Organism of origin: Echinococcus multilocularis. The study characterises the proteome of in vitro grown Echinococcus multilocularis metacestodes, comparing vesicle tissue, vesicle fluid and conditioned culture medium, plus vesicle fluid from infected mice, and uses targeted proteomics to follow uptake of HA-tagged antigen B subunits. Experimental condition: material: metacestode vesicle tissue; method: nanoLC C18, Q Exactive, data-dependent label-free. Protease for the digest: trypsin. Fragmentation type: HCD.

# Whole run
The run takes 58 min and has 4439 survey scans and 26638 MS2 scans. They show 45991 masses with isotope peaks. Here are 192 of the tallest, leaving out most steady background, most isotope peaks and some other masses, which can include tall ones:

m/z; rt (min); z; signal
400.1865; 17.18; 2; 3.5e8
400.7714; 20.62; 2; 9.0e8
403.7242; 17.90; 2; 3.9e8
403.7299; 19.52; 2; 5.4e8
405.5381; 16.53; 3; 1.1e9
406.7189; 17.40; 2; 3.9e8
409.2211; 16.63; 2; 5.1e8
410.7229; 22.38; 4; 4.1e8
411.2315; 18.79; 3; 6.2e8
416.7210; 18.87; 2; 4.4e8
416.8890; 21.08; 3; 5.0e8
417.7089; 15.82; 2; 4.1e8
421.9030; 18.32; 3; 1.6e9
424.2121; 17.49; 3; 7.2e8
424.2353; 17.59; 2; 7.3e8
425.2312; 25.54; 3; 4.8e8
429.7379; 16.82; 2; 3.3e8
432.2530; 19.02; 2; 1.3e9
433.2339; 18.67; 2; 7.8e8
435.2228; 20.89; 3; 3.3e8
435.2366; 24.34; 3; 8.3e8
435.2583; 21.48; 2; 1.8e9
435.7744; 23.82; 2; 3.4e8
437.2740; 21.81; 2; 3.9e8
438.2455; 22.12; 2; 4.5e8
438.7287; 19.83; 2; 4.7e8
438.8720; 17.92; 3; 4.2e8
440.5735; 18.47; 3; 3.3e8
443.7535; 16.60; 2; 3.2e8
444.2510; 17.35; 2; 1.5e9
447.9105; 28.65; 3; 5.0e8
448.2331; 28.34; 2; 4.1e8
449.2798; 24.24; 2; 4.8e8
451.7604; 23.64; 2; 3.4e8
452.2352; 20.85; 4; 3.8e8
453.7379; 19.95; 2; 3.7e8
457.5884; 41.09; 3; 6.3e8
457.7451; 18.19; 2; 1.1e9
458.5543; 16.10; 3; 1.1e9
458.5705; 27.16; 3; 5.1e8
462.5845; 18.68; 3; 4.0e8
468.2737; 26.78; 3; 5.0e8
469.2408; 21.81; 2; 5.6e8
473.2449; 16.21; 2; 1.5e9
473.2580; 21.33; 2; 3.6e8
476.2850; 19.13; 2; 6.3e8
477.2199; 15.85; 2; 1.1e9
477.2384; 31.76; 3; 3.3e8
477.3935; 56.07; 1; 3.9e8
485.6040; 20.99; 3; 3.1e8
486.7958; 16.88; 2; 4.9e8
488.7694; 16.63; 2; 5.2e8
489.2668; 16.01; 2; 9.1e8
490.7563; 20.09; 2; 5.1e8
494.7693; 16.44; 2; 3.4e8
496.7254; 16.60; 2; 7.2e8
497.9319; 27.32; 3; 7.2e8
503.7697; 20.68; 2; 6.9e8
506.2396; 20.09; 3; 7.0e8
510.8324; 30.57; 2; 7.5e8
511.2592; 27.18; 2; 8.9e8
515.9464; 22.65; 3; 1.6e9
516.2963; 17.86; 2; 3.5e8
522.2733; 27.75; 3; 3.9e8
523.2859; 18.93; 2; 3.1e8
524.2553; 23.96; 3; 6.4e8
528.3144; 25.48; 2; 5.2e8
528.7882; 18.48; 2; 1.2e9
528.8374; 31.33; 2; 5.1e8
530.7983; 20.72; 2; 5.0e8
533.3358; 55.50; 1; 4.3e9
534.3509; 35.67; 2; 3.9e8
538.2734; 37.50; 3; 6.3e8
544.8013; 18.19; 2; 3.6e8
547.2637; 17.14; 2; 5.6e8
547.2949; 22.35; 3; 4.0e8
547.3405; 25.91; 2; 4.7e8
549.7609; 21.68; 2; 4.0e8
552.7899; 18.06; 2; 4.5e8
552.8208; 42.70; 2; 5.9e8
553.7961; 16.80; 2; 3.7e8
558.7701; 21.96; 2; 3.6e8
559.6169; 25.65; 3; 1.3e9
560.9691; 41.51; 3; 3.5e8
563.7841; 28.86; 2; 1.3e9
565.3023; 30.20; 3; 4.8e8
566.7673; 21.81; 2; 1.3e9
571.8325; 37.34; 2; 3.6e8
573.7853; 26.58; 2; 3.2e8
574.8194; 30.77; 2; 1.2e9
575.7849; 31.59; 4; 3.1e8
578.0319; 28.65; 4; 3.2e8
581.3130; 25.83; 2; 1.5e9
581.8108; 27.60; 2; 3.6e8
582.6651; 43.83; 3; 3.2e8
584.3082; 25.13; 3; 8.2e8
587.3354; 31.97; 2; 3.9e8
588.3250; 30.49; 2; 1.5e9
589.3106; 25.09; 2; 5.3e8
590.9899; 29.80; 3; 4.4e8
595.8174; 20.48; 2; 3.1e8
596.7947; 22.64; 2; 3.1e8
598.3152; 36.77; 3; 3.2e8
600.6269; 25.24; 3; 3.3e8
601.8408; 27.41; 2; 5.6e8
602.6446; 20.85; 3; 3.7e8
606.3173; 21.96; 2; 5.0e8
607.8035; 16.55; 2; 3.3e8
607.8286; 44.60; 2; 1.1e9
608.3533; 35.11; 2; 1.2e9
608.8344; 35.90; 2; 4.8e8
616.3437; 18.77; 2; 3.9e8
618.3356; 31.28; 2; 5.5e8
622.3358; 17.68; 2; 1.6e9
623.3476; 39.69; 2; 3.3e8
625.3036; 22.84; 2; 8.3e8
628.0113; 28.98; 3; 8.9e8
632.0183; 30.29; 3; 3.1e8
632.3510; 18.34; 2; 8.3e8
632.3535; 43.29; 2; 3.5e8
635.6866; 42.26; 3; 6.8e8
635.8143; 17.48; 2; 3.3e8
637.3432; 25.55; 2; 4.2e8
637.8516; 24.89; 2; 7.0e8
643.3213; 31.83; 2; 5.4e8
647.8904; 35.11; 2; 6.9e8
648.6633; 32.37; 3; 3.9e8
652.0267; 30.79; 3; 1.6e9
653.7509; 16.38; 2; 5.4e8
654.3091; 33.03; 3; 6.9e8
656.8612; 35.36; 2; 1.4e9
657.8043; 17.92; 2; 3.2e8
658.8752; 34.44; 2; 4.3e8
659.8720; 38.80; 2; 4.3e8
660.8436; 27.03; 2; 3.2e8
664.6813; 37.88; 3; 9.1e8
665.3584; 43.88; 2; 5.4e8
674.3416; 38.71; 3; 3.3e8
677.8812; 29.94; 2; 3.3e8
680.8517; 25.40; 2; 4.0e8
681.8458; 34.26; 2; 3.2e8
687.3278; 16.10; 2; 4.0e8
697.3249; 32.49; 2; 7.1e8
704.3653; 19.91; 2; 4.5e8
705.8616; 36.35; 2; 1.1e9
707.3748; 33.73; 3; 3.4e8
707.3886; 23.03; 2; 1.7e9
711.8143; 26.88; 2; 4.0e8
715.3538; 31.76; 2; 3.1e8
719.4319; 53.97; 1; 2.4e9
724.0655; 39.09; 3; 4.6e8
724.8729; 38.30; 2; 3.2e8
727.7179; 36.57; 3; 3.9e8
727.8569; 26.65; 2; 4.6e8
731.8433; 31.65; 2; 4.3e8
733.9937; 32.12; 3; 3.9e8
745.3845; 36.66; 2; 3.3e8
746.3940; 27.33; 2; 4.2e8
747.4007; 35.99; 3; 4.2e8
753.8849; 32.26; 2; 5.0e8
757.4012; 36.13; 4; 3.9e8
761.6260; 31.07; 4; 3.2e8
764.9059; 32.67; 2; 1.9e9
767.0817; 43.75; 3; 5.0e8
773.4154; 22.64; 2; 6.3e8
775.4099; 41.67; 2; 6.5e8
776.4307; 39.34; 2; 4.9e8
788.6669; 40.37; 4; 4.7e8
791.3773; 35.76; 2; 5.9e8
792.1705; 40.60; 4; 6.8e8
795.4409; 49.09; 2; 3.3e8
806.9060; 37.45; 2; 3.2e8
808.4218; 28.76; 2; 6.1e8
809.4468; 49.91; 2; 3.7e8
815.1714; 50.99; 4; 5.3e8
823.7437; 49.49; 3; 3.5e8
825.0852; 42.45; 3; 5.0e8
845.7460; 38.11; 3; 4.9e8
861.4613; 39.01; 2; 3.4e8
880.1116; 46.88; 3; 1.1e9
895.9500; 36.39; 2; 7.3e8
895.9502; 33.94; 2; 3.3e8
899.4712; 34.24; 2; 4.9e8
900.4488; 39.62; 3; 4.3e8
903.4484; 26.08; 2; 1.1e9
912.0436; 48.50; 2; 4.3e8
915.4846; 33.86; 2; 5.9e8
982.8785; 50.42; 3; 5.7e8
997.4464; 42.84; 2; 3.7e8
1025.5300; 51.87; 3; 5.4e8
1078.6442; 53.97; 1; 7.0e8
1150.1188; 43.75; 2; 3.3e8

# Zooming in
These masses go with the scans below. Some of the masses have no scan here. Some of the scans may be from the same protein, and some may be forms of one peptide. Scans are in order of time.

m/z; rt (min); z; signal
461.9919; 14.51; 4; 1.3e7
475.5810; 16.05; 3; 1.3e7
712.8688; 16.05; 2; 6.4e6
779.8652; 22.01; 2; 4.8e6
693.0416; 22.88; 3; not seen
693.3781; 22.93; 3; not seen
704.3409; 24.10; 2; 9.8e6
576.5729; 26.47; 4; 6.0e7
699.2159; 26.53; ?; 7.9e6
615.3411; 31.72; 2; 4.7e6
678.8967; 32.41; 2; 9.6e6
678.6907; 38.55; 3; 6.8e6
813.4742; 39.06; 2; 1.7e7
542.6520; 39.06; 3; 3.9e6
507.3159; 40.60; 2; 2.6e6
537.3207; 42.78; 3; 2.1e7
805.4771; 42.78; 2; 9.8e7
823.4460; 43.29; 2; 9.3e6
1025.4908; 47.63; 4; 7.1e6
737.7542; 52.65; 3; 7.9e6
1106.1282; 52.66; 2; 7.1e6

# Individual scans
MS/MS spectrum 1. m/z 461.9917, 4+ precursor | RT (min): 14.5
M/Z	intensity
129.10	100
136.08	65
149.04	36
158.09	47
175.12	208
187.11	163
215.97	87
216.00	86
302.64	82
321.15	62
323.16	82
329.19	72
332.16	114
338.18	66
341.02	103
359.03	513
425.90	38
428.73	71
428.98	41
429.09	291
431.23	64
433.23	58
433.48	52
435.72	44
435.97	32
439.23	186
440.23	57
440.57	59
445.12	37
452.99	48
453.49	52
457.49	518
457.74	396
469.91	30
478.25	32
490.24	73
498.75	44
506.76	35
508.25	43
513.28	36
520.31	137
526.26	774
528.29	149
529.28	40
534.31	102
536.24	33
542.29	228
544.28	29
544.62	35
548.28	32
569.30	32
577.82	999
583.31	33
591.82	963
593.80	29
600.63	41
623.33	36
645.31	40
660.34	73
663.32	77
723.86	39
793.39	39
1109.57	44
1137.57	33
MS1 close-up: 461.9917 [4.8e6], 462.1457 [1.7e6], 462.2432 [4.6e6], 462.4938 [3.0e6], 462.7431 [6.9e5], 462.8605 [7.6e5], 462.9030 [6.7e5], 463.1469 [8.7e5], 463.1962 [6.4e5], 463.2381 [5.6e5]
Best hit: none found

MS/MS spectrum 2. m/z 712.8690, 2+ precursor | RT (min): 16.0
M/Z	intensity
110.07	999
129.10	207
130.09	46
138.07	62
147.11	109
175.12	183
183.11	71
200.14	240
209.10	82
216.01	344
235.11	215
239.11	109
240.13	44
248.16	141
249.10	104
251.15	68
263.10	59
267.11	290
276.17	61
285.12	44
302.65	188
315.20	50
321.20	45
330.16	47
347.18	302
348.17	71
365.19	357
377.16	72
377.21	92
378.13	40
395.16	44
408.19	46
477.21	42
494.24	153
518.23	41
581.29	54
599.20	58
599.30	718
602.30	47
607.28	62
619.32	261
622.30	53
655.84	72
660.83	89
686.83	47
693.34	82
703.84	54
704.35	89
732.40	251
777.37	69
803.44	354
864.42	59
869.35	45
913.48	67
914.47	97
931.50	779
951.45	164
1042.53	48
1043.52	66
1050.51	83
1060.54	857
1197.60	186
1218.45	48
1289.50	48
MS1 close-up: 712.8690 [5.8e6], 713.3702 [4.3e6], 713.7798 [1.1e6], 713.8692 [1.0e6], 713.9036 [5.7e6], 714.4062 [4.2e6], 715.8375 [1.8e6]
Best hit: NLHEQAINQTTR
Match confidence: almost certain, 99%
Alternative assignments: none
Peak assignments: 110.07 (imm. H), 175.12 (y1), 200.14 (a2), 239.11 (int. HE-CO), 249.10 (int. HE-H2O), 251.15 (int. LH), 267.11 (int. HE), 276.17 (y2), 347.18 (b3-H2O), 348.17 (b3-NH3), 365.19 (b3), 377.21 (y3), 477.21 (b4-NH3), 494.24 (b4), 599.30 (y10++), 619.32 (y5), 622.30 (b5), 655.84 (y11++), 693.34 (b6), 704.35 (p-NH3++), 732.40 (y6), 803.44 (y7), 913.48 (y8-H2O), 914.47 (y8-NH3), 931.50 (y8), 1042.53 (y9-H2O), 1043.52 (y9-NH3), 1060.54 (y9), 1197.60 (y10)

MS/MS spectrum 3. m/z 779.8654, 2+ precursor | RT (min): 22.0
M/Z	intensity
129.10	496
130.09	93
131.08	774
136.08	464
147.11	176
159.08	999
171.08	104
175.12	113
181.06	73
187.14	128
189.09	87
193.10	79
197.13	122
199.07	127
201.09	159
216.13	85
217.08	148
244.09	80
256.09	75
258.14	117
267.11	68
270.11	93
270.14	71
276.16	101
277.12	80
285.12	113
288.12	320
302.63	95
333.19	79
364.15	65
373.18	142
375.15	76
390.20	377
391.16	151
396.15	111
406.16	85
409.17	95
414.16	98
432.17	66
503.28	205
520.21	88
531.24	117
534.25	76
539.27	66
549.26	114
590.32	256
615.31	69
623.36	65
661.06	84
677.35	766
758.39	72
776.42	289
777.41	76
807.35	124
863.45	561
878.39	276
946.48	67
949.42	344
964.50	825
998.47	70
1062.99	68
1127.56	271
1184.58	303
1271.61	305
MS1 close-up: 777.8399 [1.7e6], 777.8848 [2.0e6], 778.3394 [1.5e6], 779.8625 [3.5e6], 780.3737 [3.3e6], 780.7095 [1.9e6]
Best hit: SAESGYTSVSSLNEK
Match confidence: almost certain, 99%
Alternative assignments: none
Peak assignments: 129.10 (y1-H2O), 130.09 (y1-NH3), 131.08 (a2), 136.08 (imm. Y), 147.11 (y1), 159.08 (b2), 171.08 (int. TS-H2O), 189.09 (int. TS), 199.07 (int. ES-H2O), 201.09 (int. AE), 217.08 (int. ES), 244.09 (int. NE), 258.14 (y2-H2O), 270.11 (b3-H2O), 276.16 (y2), 288.12 (b3), 373.18 (y3-NH3), 375.15 (b4), 390.20 (y3), 409.17 (int. SGYT), 414.16 (b5-H2O), 432.17 (b5), 503.28 (y4), 590.32 (y5), 677.35 (y6), 776.42 (y7), 863.45 (y8), 946.48 (y9-H2O), 964.50 (y9), 1127.56 (y10), 1184.58 (y11), 1271.61 (y12)

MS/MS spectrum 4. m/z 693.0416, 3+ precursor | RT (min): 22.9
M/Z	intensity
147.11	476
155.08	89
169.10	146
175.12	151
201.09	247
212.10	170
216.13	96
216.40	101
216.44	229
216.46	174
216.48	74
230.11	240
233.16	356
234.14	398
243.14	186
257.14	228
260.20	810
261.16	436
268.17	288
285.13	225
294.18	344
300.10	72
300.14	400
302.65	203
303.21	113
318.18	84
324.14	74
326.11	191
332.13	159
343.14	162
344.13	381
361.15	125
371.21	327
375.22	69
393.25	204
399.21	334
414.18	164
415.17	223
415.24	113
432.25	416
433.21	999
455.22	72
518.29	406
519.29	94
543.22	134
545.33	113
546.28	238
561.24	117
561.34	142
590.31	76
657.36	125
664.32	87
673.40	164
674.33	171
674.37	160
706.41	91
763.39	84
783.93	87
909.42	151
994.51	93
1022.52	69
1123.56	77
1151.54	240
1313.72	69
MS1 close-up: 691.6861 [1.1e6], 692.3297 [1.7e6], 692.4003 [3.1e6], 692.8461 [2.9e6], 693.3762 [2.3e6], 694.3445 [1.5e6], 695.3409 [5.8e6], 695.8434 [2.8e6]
Best hit: HFGPAPGVPGSHTKPYVISK via the M+1 peak
Match confidence: highly likely, 90%
Alternative assignments: none
Peak assignments: 147.11 (y1), 216.13 (y2-H2O), 234.14 (y2), 257.14 (a2), 285.13 (b2), 324.14 (b3-H2O), 657.36 (y12++), 664.32 (b7), 706.41 (y6), 763.39 (b8), 783.93 (y15++), 1313.72 (y12)

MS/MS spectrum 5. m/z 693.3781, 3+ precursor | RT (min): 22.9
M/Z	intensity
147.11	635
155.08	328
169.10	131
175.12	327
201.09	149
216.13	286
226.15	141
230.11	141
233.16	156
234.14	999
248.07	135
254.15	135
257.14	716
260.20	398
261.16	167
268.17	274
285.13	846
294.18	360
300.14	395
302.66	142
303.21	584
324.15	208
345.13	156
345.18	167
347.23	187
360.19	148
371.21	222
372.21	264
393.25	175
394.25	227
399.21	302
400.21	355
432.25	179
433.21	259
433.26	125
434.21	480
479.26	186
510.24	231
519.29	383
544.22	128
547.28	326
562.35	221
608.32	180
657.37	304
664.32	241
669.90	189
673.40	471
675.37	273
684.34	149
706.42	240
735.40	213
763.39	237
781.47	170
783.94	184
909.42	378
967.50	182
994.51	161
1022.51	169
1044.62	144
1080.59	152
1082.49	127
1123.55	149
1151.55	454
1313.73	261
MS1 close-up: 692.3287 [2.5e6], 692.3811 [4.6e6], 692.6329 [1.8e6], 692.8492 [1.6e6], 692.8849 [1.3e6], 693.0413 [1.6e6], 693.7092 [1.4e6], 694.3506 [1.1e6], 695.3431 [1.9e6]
Best hit: HFGPAPGVPGSHTKPYVISK via the M+2 peak
Match confidence: highly likely, 90%
Alternative assignments: none
Peak assignments: 147.11 (y1), 216.13 (y2-H2O), 234.14 (y2), 254.15 (int. PGV), 257.14 (a2), 285.13 (b2), 324.15 (b3-H2O), 347.23 (y3), 360.19 (int. PYV), 510.24 (b5), 519.29 (int. PAPGVP), 608.32 (int. PGSHTK), 657.37 (y12++), 664.32 (b7), 706.42 (y6), 735.40 (a8), 763.39 (b8), 783.94 (y15++), 1123.55 (b12-H2O), 1313.73 (y12)

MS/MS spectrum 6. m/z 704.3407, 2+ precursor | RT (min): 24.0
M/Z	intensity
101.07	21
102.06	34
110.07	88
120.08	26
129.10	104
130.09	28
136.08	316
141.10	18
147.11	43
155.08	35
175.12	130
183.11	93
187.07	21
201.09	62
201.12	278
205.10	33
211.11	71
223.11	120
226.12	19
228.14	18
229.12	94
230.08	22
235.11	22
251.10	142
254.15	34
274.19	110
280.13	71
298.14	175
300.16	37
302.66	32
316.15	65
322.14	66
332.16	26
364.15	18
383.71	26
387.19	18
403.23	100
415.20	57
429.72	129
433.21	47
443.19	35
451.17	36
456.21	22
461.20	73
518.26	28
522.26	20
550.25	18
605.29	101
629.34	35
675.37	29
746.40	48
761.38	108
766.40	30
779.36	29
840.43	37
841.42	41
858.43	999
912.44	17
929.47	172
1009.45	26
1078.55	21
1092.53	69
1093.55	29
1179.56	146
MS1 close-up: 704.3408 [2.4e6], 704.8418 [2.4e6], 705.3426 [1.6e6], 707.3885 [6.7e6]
Best hit: EVSYAPGVSDEVR
Match confidence: almost certain, 99%
Alternative assignments: none
Peak assignments: 102.06 (a1), 136.08 (imm. Y), 155.08 (int. PG), 175.12 (y1), 201.12 (a2), 211.11 (b2-H2O), 223.11 (int. SY-CO), 226.12 (int. APG), 229.12 (b2), 235.11 (int. YA), 251.10 (int. SY), 254.15 (int. PGV), 274.19 (y2), 298.14 (b3-H2O), 316.15 (b3), 322.14 (int. SYA), 332.16 (int. YAP), 403.23 (y3), 429.72 (y8++), 456.21 (int. PGVSD), 461.20 (b4-H2O), 518.26 (y4), 522.26 (a5), 550.25 (b5), 605.29 (y5), 761.38 (y7), 840.43 (y8-H2O), 858.43 (y8), 912.44 (y9-NH3), 929.47 (y9), 1092.53 (y10), 1179.56 (y11)

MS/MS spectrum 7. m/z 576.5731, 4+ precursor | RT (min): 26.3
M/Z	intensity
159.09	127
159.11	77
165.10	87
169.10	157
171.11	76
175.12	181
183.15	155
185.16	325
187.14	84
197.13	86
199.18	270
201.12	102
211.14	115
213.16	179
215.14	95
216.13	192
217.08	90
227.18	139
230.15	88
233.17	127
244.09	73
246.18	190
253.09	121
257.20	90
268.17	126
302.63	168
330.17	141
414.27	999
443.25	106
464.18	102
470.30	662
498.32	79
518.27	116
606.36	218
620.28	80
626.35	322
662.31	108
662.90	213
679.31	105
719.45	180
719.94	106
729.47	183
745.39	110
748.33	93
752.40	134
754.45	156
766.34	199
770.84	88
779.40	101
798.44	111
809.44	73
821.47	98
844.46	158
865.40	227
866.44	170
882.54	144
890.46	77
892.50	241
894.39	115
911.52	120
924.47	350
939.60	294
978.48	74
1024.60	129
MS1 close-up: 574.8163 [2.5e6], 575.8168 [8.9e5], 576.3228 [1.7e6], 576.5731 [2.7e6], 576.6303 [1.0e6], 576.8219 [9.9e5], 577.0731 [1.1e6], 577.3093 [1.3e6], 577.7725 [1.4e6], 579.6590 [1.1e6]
Best hit: SKYGQDSVILTDIKKPDPAVK via the M+1 peak
Match confidence: almost certain, 99%
Alternative assignments: none
Peak assignments: 159.11 (y3++), 216.13 (b2), 246.18 (y2), 268.17 (int. PAV), 330.17 (int. LTD), 414.27 (y4), 443.25 (int. ILTD), 464.18 (int. YGQD), 498.32 (y9++), 606.36 (y11++), 626.35 (y6), 662.90 (y12++), 679.31 (b6), 748.33 (b7-H2O), 754.45 (y7), 766.34 (b7), 865.40 (b8), 882.54 (y8), 978.48 (b9)

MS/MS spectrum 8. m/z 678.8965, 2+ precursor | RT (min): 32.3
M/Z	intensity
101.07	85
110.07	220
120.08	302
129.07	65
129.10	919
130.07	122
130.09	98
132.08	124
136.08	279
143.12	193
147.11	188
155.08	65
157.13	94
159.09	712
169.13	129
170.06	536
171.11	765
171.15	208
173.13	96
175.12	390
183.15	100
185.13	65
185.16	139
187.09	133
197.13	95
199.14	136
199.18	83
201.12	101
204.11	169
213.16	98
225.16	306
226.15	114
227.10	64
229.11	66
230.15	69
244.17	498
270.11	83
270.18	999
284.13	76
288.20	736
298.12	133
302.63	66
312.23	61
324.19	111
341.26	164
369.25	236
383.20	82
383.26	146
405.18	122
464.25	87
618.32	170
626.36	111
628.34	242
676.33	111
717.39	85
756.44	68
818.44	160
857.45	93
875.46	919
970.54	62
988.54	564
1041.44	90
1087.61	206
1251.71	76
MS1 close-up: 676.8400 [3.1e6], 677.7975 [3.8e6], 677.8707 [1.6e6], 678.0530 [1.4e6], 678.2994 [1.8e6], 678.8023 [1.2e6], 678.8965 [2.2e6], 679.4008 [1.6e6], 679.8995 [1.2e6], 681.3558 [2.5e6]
Best hit: VAVVIGTVTNDIR
Match confidence: almost certain, 99%
Alternative assignments: none
Peak assignments: 143.12 (a2), 171.11 (b2), 171.15 (int. VV-CO), 173.13 (int. TV-CO), 175.12 (y1), 185.16 (int. VI-CO), 199.14 (int. VV), 201.12 (int. TV), 213.16 (int. VI), 270.18 (b3), 288.20 (y2), 312.23 (int. VVI), 341.26 (a4), 369.25 (b4), 383.26 (int. AVVI), 618.32 (y5), 717.39 (y6), 818.44 (y7), 857.45 (y8-H2O), 875.46 (y8), 970.54 (y9-H2O), 988.54 (y9), 1087.61 (y10)

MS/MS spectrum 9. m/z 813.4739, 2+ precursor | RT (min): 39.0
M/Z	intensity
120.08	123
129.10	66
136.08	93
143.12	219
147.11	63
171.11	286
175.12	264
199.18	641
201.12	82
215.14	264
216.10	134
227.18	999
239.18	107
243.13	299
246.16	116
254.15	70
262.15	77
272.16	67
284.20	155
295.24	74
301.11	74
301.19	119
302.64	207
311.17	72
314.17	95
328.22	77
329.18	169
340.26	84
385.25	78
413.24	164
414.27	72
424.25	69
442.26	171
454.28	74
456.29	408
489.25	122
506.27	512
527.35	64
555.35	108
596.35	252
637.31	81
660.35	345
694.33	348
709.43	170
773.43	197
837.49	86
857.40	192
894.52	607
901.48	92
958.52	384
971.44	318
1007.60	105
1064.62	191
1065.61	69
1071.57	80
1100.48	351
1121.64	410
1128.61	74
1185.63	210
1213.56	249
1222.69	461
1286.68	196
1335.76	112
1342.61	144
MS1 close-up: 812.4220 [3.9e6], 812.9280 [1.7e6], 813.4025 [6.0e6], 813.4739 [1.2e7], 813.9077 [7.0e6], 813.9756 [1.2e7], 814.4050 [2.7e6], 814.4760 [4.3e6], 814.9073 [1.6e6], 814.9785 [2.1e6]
Best hit: ILITGGLGQLGM[Oxidation]PLAR
Match confidence: almost certain, 99%
Alternative assignments: none
Peak assignments: 175.12 (y1), 199.18 (a2), 216.10 (int. TGG), 227.18 (b2), 246.16 (y2), 254.15 (int. ITG-H2O), 272.16 (int. ITG), 328.22 (int. LIT), 329.18 (int. ITGG), 340.26 (b3), 385.25 (int. LITG), 456.29 (y4), 527.35 (a6), 555.35 (b6), 596.35 (y6-CH4SO), 660.35 (y6), 709.43 (y7-CH4SO), 773.43 (y7), 894.52 (y9-CH4SO), 958.52 (y9), 1007.60 (y10-CH4SO), 1064.62 (y11-CH4SO), 1121.64 (y12-CH4SO), 1128.61 (y11), 1185.63 (y12), 1222.69 (y13-CH4SO), 1286.68 (y13)

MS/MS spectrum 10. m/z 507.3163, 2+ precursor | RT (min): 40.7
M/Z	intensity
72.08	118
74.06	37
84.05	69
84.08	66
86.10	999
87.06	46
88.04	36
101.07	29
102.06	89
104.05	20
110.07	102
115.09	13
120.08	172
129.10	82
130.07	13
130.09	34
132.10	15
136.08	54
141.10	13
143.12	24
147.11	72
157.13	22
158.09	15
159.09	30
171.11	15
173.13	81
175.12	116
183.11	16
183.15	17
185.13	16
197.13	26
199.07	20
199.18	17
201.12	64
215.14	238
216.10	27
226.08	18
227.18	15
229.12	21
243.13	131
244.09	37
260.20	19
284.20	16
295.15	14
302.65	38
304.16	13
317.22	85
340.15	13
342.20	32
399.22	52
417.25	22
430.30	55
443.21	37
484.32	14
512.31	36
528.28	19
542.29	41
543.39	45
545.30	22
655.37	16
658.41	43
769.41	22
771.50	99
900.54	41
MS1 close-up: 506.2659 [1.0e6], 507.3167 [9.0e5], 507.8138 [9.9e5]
Best hit: IELDILGIK
Match confidence: almost certain, 99%
Alternative assignments: none
Peak assignments: 84.05 (imm. E-H2O), 84.08 (imm. K-NH3), 86.10 (imm. L/I), 88.04 (imm. D), 102.06 (imm. E), 129.10 (y1-H2O), 130.09 (y1-NH3), 143.12 (int. LG-CO), 147.11 (y1), 171.11 (int. LG), 199.18 (int. IL-CO), 201.12 (int. LD-CO), 215.14 (a2), 227.18 (int. IL), 229.12 (int. LD), 243.13 (b2), 260.20 (y2), 284.20 (int. ILG), 317.22 (y3), 342.20 (int. LDI), 399.22 (int. DILG), 430.30 (y4), 543.39 (y5), 658.41 (y6), 771.50 (y7), 900.54 (y8)

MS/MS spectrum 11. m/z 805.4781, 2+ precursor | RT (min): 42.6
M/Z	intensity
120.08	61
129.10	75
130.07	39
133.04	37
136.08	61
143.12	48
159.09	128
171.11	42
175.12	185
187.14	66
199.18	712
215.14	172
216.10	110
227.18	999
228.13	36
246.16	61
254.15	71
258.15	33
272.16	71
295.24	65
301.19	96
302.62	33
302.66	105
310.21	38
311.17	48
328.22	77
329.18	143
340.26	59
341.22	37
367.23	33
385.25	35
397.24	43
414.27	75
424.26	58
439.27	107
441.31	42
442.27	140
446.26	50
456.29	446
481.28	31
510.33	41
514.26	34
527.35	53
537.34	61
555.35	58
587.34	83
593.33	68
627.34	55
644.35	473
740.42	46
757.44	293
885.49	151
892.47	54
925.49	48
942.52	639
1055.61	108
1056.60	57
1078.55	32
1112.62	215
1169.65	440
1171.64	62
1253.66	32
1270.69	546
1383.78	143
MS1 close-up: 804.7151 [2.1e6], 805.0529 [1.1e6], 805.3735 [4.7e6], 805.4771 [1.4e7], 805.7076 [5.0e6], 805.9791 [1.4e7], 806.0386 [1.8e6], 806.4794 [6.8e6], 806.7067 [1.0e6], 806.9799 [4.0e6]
Relative to scan 9, the neutral mass is about 15.99 Da lighter. The peaks in common include scan 9's b2, b3, b6, y1, y2 and y4. Moved by the same mass: that scan's y6 to 644.35, y7 to 757.44, y9 to 942.52, y11 to 1112.62, y12 to 1169.65.
Best hit: ILITGGLGQLGMPLAR
Match confidence: almost certain, 99%
Alternative assignments: none
Peak assignments: 143.12 (int. GL-CO), 171.11 (int. GL), 175.12 (y1), 187.14 (int. IT-CO), 199.18 (a2), 215.14 (int. IT), 216.10 (int. TGG), 227.18 (b2), 228.13 (int. GGL), 246.16 (y2), 254.15 (int. ITG-H2O), 272.16 (int. ITG), 310.21 (int. LIT-H2O), 328.22 (int. LIT), 329.18 (int. ITGG), 340.26 (b3), 385.25 (int. LITG), 439.27 (y4-NH3), 441.31 (b4), 456.29 (y4), 527.35 (a6), 537.34 (b6-H2O), 555.35 (b6), 587.34 (y5), 627.34 (y13-NH3++), 644.35 (y6), 757.44 (y7), 885.49 (y8), 925.49 (y9-NH3), 942.52 (y9), 1055.61 (y10), 1112.62 (y11), 1169.65 (y12), 1253.66 (y13-NH3), 1270.69 (y13), 1383.78 (y14)

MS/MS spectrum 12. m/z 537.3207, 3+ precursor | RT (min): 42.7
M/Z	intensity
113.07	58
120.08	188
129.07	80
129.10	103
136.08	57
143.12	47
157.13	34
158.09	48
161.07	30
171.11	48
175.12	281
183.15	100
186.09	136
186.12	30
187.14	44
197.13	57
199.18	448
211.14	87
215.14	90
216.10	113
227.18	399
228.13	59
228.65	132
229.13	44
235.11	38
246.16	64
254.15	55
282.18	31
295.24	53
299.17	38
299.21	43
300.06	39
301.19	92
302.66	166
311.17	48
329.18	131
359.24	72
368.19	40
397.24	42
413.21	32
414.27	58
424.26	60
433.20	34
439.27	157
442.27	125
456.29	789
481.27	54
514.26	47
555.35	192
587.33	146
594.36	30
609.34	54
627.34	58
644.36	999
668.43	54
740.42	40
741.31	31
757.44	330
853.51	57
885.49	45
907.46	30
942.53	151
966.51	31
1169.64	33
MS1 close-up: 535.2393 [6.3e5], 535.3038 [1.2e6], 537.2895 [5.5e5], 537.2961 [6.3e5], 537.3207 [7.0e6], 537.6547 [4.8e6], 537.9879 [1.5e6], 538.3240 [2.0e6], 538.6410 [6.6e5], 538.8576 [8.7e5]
Same neutral mass as scan 11, at another charge and at about the same time. Shared peaks include that scan's y2, y4, y5, y6, y7, y8, y9 and y12.
Best hit: ILITGGLGQLGMPLAR
Match confidence: almost certain, 99%
Alternative assignments: none
Peak assignments: 143.12 (int. GL-CO), 158.09 (y1-NH3), 171.11 (int. GL), 175.12 (y1), 183.15 (int. PL-CO), 186.09 (int. GQ), 187.14 (int. IT-CO), 197.13 (int. IT-H2O), 199.18 (a2), 211.14 (int. PL), 215.14 (int. IT), 216.10 (int. TGG), 227.18 (b2), 228.13 (int. GGL), 228.65 (y4++), 229.13 (y2-NH3), 246.16 (y2), 282.18 (int. PLA), 299.17 (int. LGQ), 329.18 (int. ITGG), 359.24 (y3), 439.27 (y4-NH3), 456.29 (y4), 555.35 (b6), 587.33 (y5), 644.36 (y6), 668.43 (b7), 757.44 (y7), 853.51 (b9), 885.49 (y8), 942.53 (y9), 1169.64 (y12)

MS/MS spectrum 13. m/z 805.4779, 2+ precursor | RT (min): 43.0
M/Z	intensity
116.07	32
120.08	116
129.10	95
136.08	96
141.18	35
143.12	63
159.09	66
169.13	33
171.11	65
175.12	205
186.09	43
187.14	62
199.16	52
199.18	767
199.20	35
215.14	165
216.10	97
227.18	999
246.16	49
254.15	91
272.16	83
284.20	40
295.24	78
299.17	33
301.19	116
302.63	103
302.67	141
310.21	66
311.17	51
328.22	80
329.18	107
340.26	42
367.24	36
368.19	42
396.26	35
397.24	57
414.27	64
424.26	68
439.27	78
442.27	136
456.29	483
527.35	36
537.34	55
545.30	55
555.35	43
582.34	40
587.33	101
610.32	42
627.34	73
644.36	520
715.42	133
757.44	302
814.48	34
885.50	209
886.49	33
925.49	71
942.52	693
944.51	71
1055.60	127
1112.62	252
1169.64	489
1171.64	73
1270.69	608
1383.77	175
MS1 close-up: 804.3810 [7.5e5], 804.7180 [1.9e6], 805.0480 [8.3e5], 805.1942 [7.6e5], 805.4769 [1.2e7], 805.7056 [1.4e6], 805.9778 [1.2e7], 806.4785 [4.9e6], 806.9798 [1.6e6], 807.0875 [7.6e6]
Same precursor as scan 11 and at about the same time. The peaks in common include scan 11's y7, y8, y9, y10, y11, y12, y13 and y14.
Best hit: ILITGGLGQLGMPLAR
Match confidence: almost certain, 99%
Alternative assignments: none
Peak assignments: 143.12 (int. GL-CO), 171.11 (int. GL), 175.12 (y1), 186.09 (int. GQ), 187.14 (int. IT-CO), 199.18 (a2), 215.14 (int. IT), 216.10 (int. TGG), 227.18 (b2), 246.16 (y2), 254.15 (int. ITG-H2O), 272.16 (int. ITG), 299.17 (int. LGQ), 310.21 (int. LIT-H2O), 328.22 (int. LIT), 329.18 (int. ITGG), 340.26 (b3), 439.27 (y4-NH3), 456.29 (y4), 527.35 (a6), 537.34 (b6-H2O), 555.35 (b6), 587.33 (y5), 644.36 (y6), 757.44 (y7), 885.50 (y8), 925.49 (y9-NH3), 942.52 (y9), 1055.60 (y10), 1112.62 (y11), 1169.64 (y12), 1270.69 (y13), 1383.77 (y14)

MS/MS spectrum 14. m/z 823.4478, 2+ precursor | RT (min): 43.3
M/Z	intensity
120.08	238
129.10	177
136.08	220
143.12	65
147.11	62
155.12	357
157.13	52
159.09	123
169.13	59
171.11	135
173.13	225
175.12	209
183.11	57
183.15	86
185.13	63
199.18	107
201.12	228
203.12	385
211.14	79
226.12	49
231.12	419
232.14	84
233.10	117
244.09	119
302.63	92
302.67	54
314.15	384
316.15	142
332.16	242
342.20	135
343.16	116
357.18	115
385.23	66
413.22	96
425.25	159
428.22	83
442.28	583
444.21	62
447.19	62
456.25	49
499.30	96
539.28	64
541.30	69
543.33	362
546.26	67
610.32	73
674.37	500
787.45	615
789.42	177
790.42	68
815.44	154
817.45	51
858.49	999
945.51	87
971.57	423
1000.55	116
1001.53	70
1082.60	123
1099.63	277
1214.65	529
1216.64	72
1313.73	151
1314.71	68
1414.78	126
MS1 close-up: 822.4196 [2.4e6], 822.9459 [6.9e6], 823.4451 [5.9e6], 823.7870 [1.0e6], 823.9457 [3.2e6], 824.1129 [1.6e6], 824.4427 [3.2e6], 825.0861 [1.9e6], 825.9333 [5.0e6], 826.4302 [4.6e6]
Best hit: VMTVDQLALMTPLGR via the M+1 peak
Match confidence: almost certain, 99%
Alternative assignments: none
Peak assignments: 143.12 (int. LG-CO), 157.13 (int. LA-CO), 171.11 (int. LG), 173.13 (int. TV-CO), 175.12 (y1), 183.11 (int. TV-H2O), 183.15 (int. PL-CO), 185.13 (int. LA), 201.12 (int. TV), 203.12 (a2), 211.14 (int. PL), 231.12 (b2), 232.14 (y2), 233.10 (int. MT), 244.09 (int. DQ), 314.15 (b3-H2O), 316.15 (int. TVD), 332.16 (b3), 343.16 (int. VDQ), 357.18 (int. DQL), 413.22 (b4-H2O), 425.25 (y4-NH3), 428.22 (int. DQLA), 442.28 (y4), 444.21 (int. TVDQ), 447.19 (int. MTVD), 456.25 (int. VDQL), 543.33 (y5), 546.26 (b5), 674.37 (y6), 787.45 (y7), 858.49 (y8), 971.57 (y9), 1082.60 (y10-NH3), 1099.63 (y10), 1214.65 (y11), 1313.73 (y12), 1414.78 (y13)

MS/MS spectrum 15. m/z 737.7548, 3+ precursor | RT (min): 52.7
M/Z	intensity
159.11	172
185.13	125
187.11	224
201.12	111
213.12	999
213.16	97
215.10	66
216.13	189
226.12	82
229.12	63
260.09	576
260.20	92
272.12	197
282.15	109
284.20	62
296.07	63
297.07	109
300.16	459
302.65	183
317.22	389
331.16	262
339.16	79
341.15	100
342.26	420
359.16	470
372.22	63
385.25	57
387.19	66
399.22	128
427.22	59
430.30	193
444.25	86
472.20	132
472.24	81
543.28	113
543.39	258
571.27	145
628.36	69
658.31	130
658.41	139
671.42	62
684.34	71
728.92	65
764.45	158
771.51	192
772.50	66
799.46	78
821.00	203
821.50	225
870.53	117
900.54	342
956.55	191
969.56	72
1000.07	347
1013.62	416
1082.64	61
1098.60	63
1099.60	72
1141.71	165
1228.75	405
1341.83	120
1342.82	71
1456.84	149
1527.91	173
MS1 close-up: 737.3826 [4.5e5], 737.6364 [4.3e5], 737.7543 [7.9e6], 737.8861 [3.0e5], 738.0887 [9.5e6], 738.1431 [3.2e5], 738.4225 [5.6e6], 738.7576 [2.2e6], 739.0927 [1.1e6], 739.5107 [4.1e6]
Against scan 10, this peptide measures about 1197.62 Da heavier. Shared peaks include that scan's y2, y3, y4, y5, y6 and y8.
Best hit: [Acetyl]-AVSGDVLADISKIELDILGIK
Match confidence: almost certain, 99%
Alternative assignments: none
Peak assignments: 159.11 (y3++), 185.13 (a2), 187.11 (int. VS), 201.12 (int. IS), 213.12 (b2), 215.10 (int. DV), 216.13 (int. SK), 229.12 (int. DI), 260.09 (int. SGD), 260.20 (y2), 272.12 (int. GDV), 282.15 (b3-H2O), 284.20 (int. VLA), 300.16 (b3), 317.22 (y3), 339.16 (b4-H2O), 359.16 (int. VSGD), 387.19 (int. ADIS), 399.22 (int. DVLA), 430.30 (y4), 472.20 (b5), 543.28 (a6), 543.39 (y5), 571.27 (b6), 658.41 (y6), 671.42 (y12++), 764.45 (y14++), 821.00 (y15++), 821.50 (y15++ 13C), 870.53 (y16++), 900.54 (y8), 956.55 (y18++), 1000.07 (y19++), 1013.62 (y9), 1141.71 (y10), 1228.75 (y11), 1341.83 (y12), 1527.91 (y14)

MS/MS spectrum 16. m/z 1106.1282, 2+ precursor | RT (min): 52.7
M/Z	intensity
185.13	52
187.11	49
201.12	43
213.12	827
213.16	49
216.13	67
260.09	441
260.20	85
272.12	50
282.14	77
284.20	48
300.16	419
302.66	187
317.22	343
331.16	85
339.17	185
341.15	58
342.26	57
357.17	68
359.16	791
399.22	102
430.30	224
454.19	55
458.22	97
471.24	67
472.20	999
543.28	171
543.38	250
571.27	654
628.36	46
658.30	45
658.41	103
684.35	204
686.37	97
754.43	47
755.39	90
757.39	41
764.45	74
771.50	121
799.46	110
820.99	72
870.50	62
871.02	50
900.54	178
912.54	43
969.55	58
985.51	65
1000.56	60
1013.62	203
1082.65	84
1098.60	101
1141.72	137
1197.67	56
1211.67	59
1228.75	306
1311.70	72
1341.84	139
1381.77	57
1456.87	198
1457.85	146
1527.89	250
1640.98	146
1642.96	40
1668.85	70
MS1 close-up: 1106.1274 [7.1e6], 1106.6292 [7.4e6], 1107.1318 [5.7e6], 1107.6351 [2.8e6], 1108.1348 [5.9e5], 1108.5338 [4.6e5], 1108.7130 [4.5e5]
The same neutral mass as scan 15, in a different charge state and at about the same time. Recurring here: scan 15's y8, y9, y10, y11, y12, y14, y14++ and y15++.
Best hit: [Acetyl]-AVSGDVLADISKIELDILGIK
Match confidence: almost certain, 99%
Alternative assignments: none
Peak assignments: 185.13 (a2), 187.11 (int. VS), 201.12 (int. IS), 213.12 (b2), 213.16 (int. VL), 216.13 (int. SK), 260.09 (int. SGD), 260.20 (y2), 272.12 (int. GDV), 282.14 (b3-H2O), 284.20 (int. VLA), 300.16 (b3), 317.22 (y3), 339.17 (b4-H2O), 357.17 (b4), 359.16 (int. VSGD), 399.22 (int. DVLA), 430.30 (y4), 454.19 (b5-H2O), 471.24 (int. IELD), 472.20 (b5), 543.28 (a6), 543.38 (y5), 571.27 (b6), 658.41 (y6), 684.35 (b7), 755.39 (b8), 764.45 (y14++), 771.50 (y7), 820.99 (y15++), 900.54 (y8), 1013.62 (y9), 1141.72 (y10), 1228.75 (y11), 1311.70 (b13), 1341.84 (y12), 1456.87 (y13), 1527.89 (y14), 1640.98 (y15), 1668.85 (b16)

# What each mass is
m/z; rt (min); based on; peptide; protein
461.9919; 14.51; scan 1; unknown; -
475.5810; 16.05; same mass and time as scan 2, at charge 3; NLHEQAINQTTR; Target SNARE coiled coil region (A0A068YN30)
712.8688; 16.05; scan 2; NLHEQAINQTTR; Target SNARE coiled coil region (A0A068YN30)
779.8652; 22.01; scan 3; SAESGYTSVSSLNEK; Target SNARE coiled coil region (A0A068YN30)
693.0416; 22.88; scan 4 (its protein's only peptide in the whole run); HFGPAPGVPGSHTKPYVISK via the M+1 peak; 60S ribosomal protein L18 (A0A068YKG2) (rests on one peptide)
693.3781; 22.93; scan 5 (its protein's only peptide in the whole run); HFGPAPGVPGSHTKPYVISK via the M+2 peak; 60S ribosomal protein L18 (A0A068YKG2) (rests on one peptide)
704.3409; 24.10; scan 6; EVSYAPGVSDEVR; Target SNARE coiled coil region (A0A068YN30)
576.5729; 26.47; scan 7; SKYGQDSVILTDIKKPDPAVK via the M+1 peak; L-threonine 3-dehydrogenase, mitochondrial (A0A068Y017)
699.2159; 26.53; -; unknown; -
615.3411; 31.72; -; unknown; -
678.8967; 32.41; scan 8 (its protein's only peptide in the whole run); VAVVIGTVTNDIR; 60S ribosomal protein L18 (A0A068YKG2) (rests on one peptide)
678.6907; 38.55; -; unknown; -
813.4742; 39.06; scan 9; ILITGGLGQLGM[Oxidation]PLAR; L-threonine 3-dehydrogenase, mitochondrial (A0A068Y017)
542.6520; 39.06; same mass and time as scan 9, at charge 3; ILITGGLGQLGM[Oxidation]PLAR; L-threonine 3-dehydrogenase, mitochondrial (A0A068Y017)
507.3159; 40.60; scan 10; IELDILGIK; Target SNARE coiled coil region (A0A068YN30)
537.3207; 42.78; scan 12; ILITGGLGQLGMPLAR; L-threonine 3-dehydrogenase, mitochondrial (A0A068Y017)
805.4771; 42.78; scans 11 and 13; ILITGGLGQLGMPLAR; L-threonine 3-dehydrogenase, mitochondrial (A0A068Y017)
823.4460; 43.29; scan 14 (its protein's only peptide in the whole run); VMTVDQLALMTPLGR via the M+1 peak; 60S ribosomal protein L18 (A0A068YKG2) (rests on one peptide)
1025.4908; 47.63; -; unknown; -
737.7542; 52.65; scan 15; [Acetyl]-AVSGDVLADISKIELDILGIK; Target SNARE coiled coil region (A0A068YN30)
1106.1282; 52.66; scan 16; [Acetyl]-AVSGDVLADISKIELDILGIK; Target SNARE coiled coil region (A0A068YN30)

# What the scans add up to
- Scans 2, 3, 6, 10, 15 and 16: 5 peptides of Target SNARE coiled coil region (EmuJ_001128000, A0A068YN30). These scans cover residues 2-22, 34-48, 68-80 and 85-96 of its 242 residues.
- Scans 4, 5, 8 and 14: 3 peptides of 60S ribosomal protein L18 (EmuJ_001047000, A0A068YKG2). These scans cover residues 79-91, 120-134 and 151-170 of its 180 residues.
- Scans 7, 9, 11, 12 and 13: 2 peptides of L-threonine 3-dehydrogenase, mitochondrial (EmuJ_000511900, A0A068Y017). These scans cover residues 44-59 and 63-83 of its 362 residues.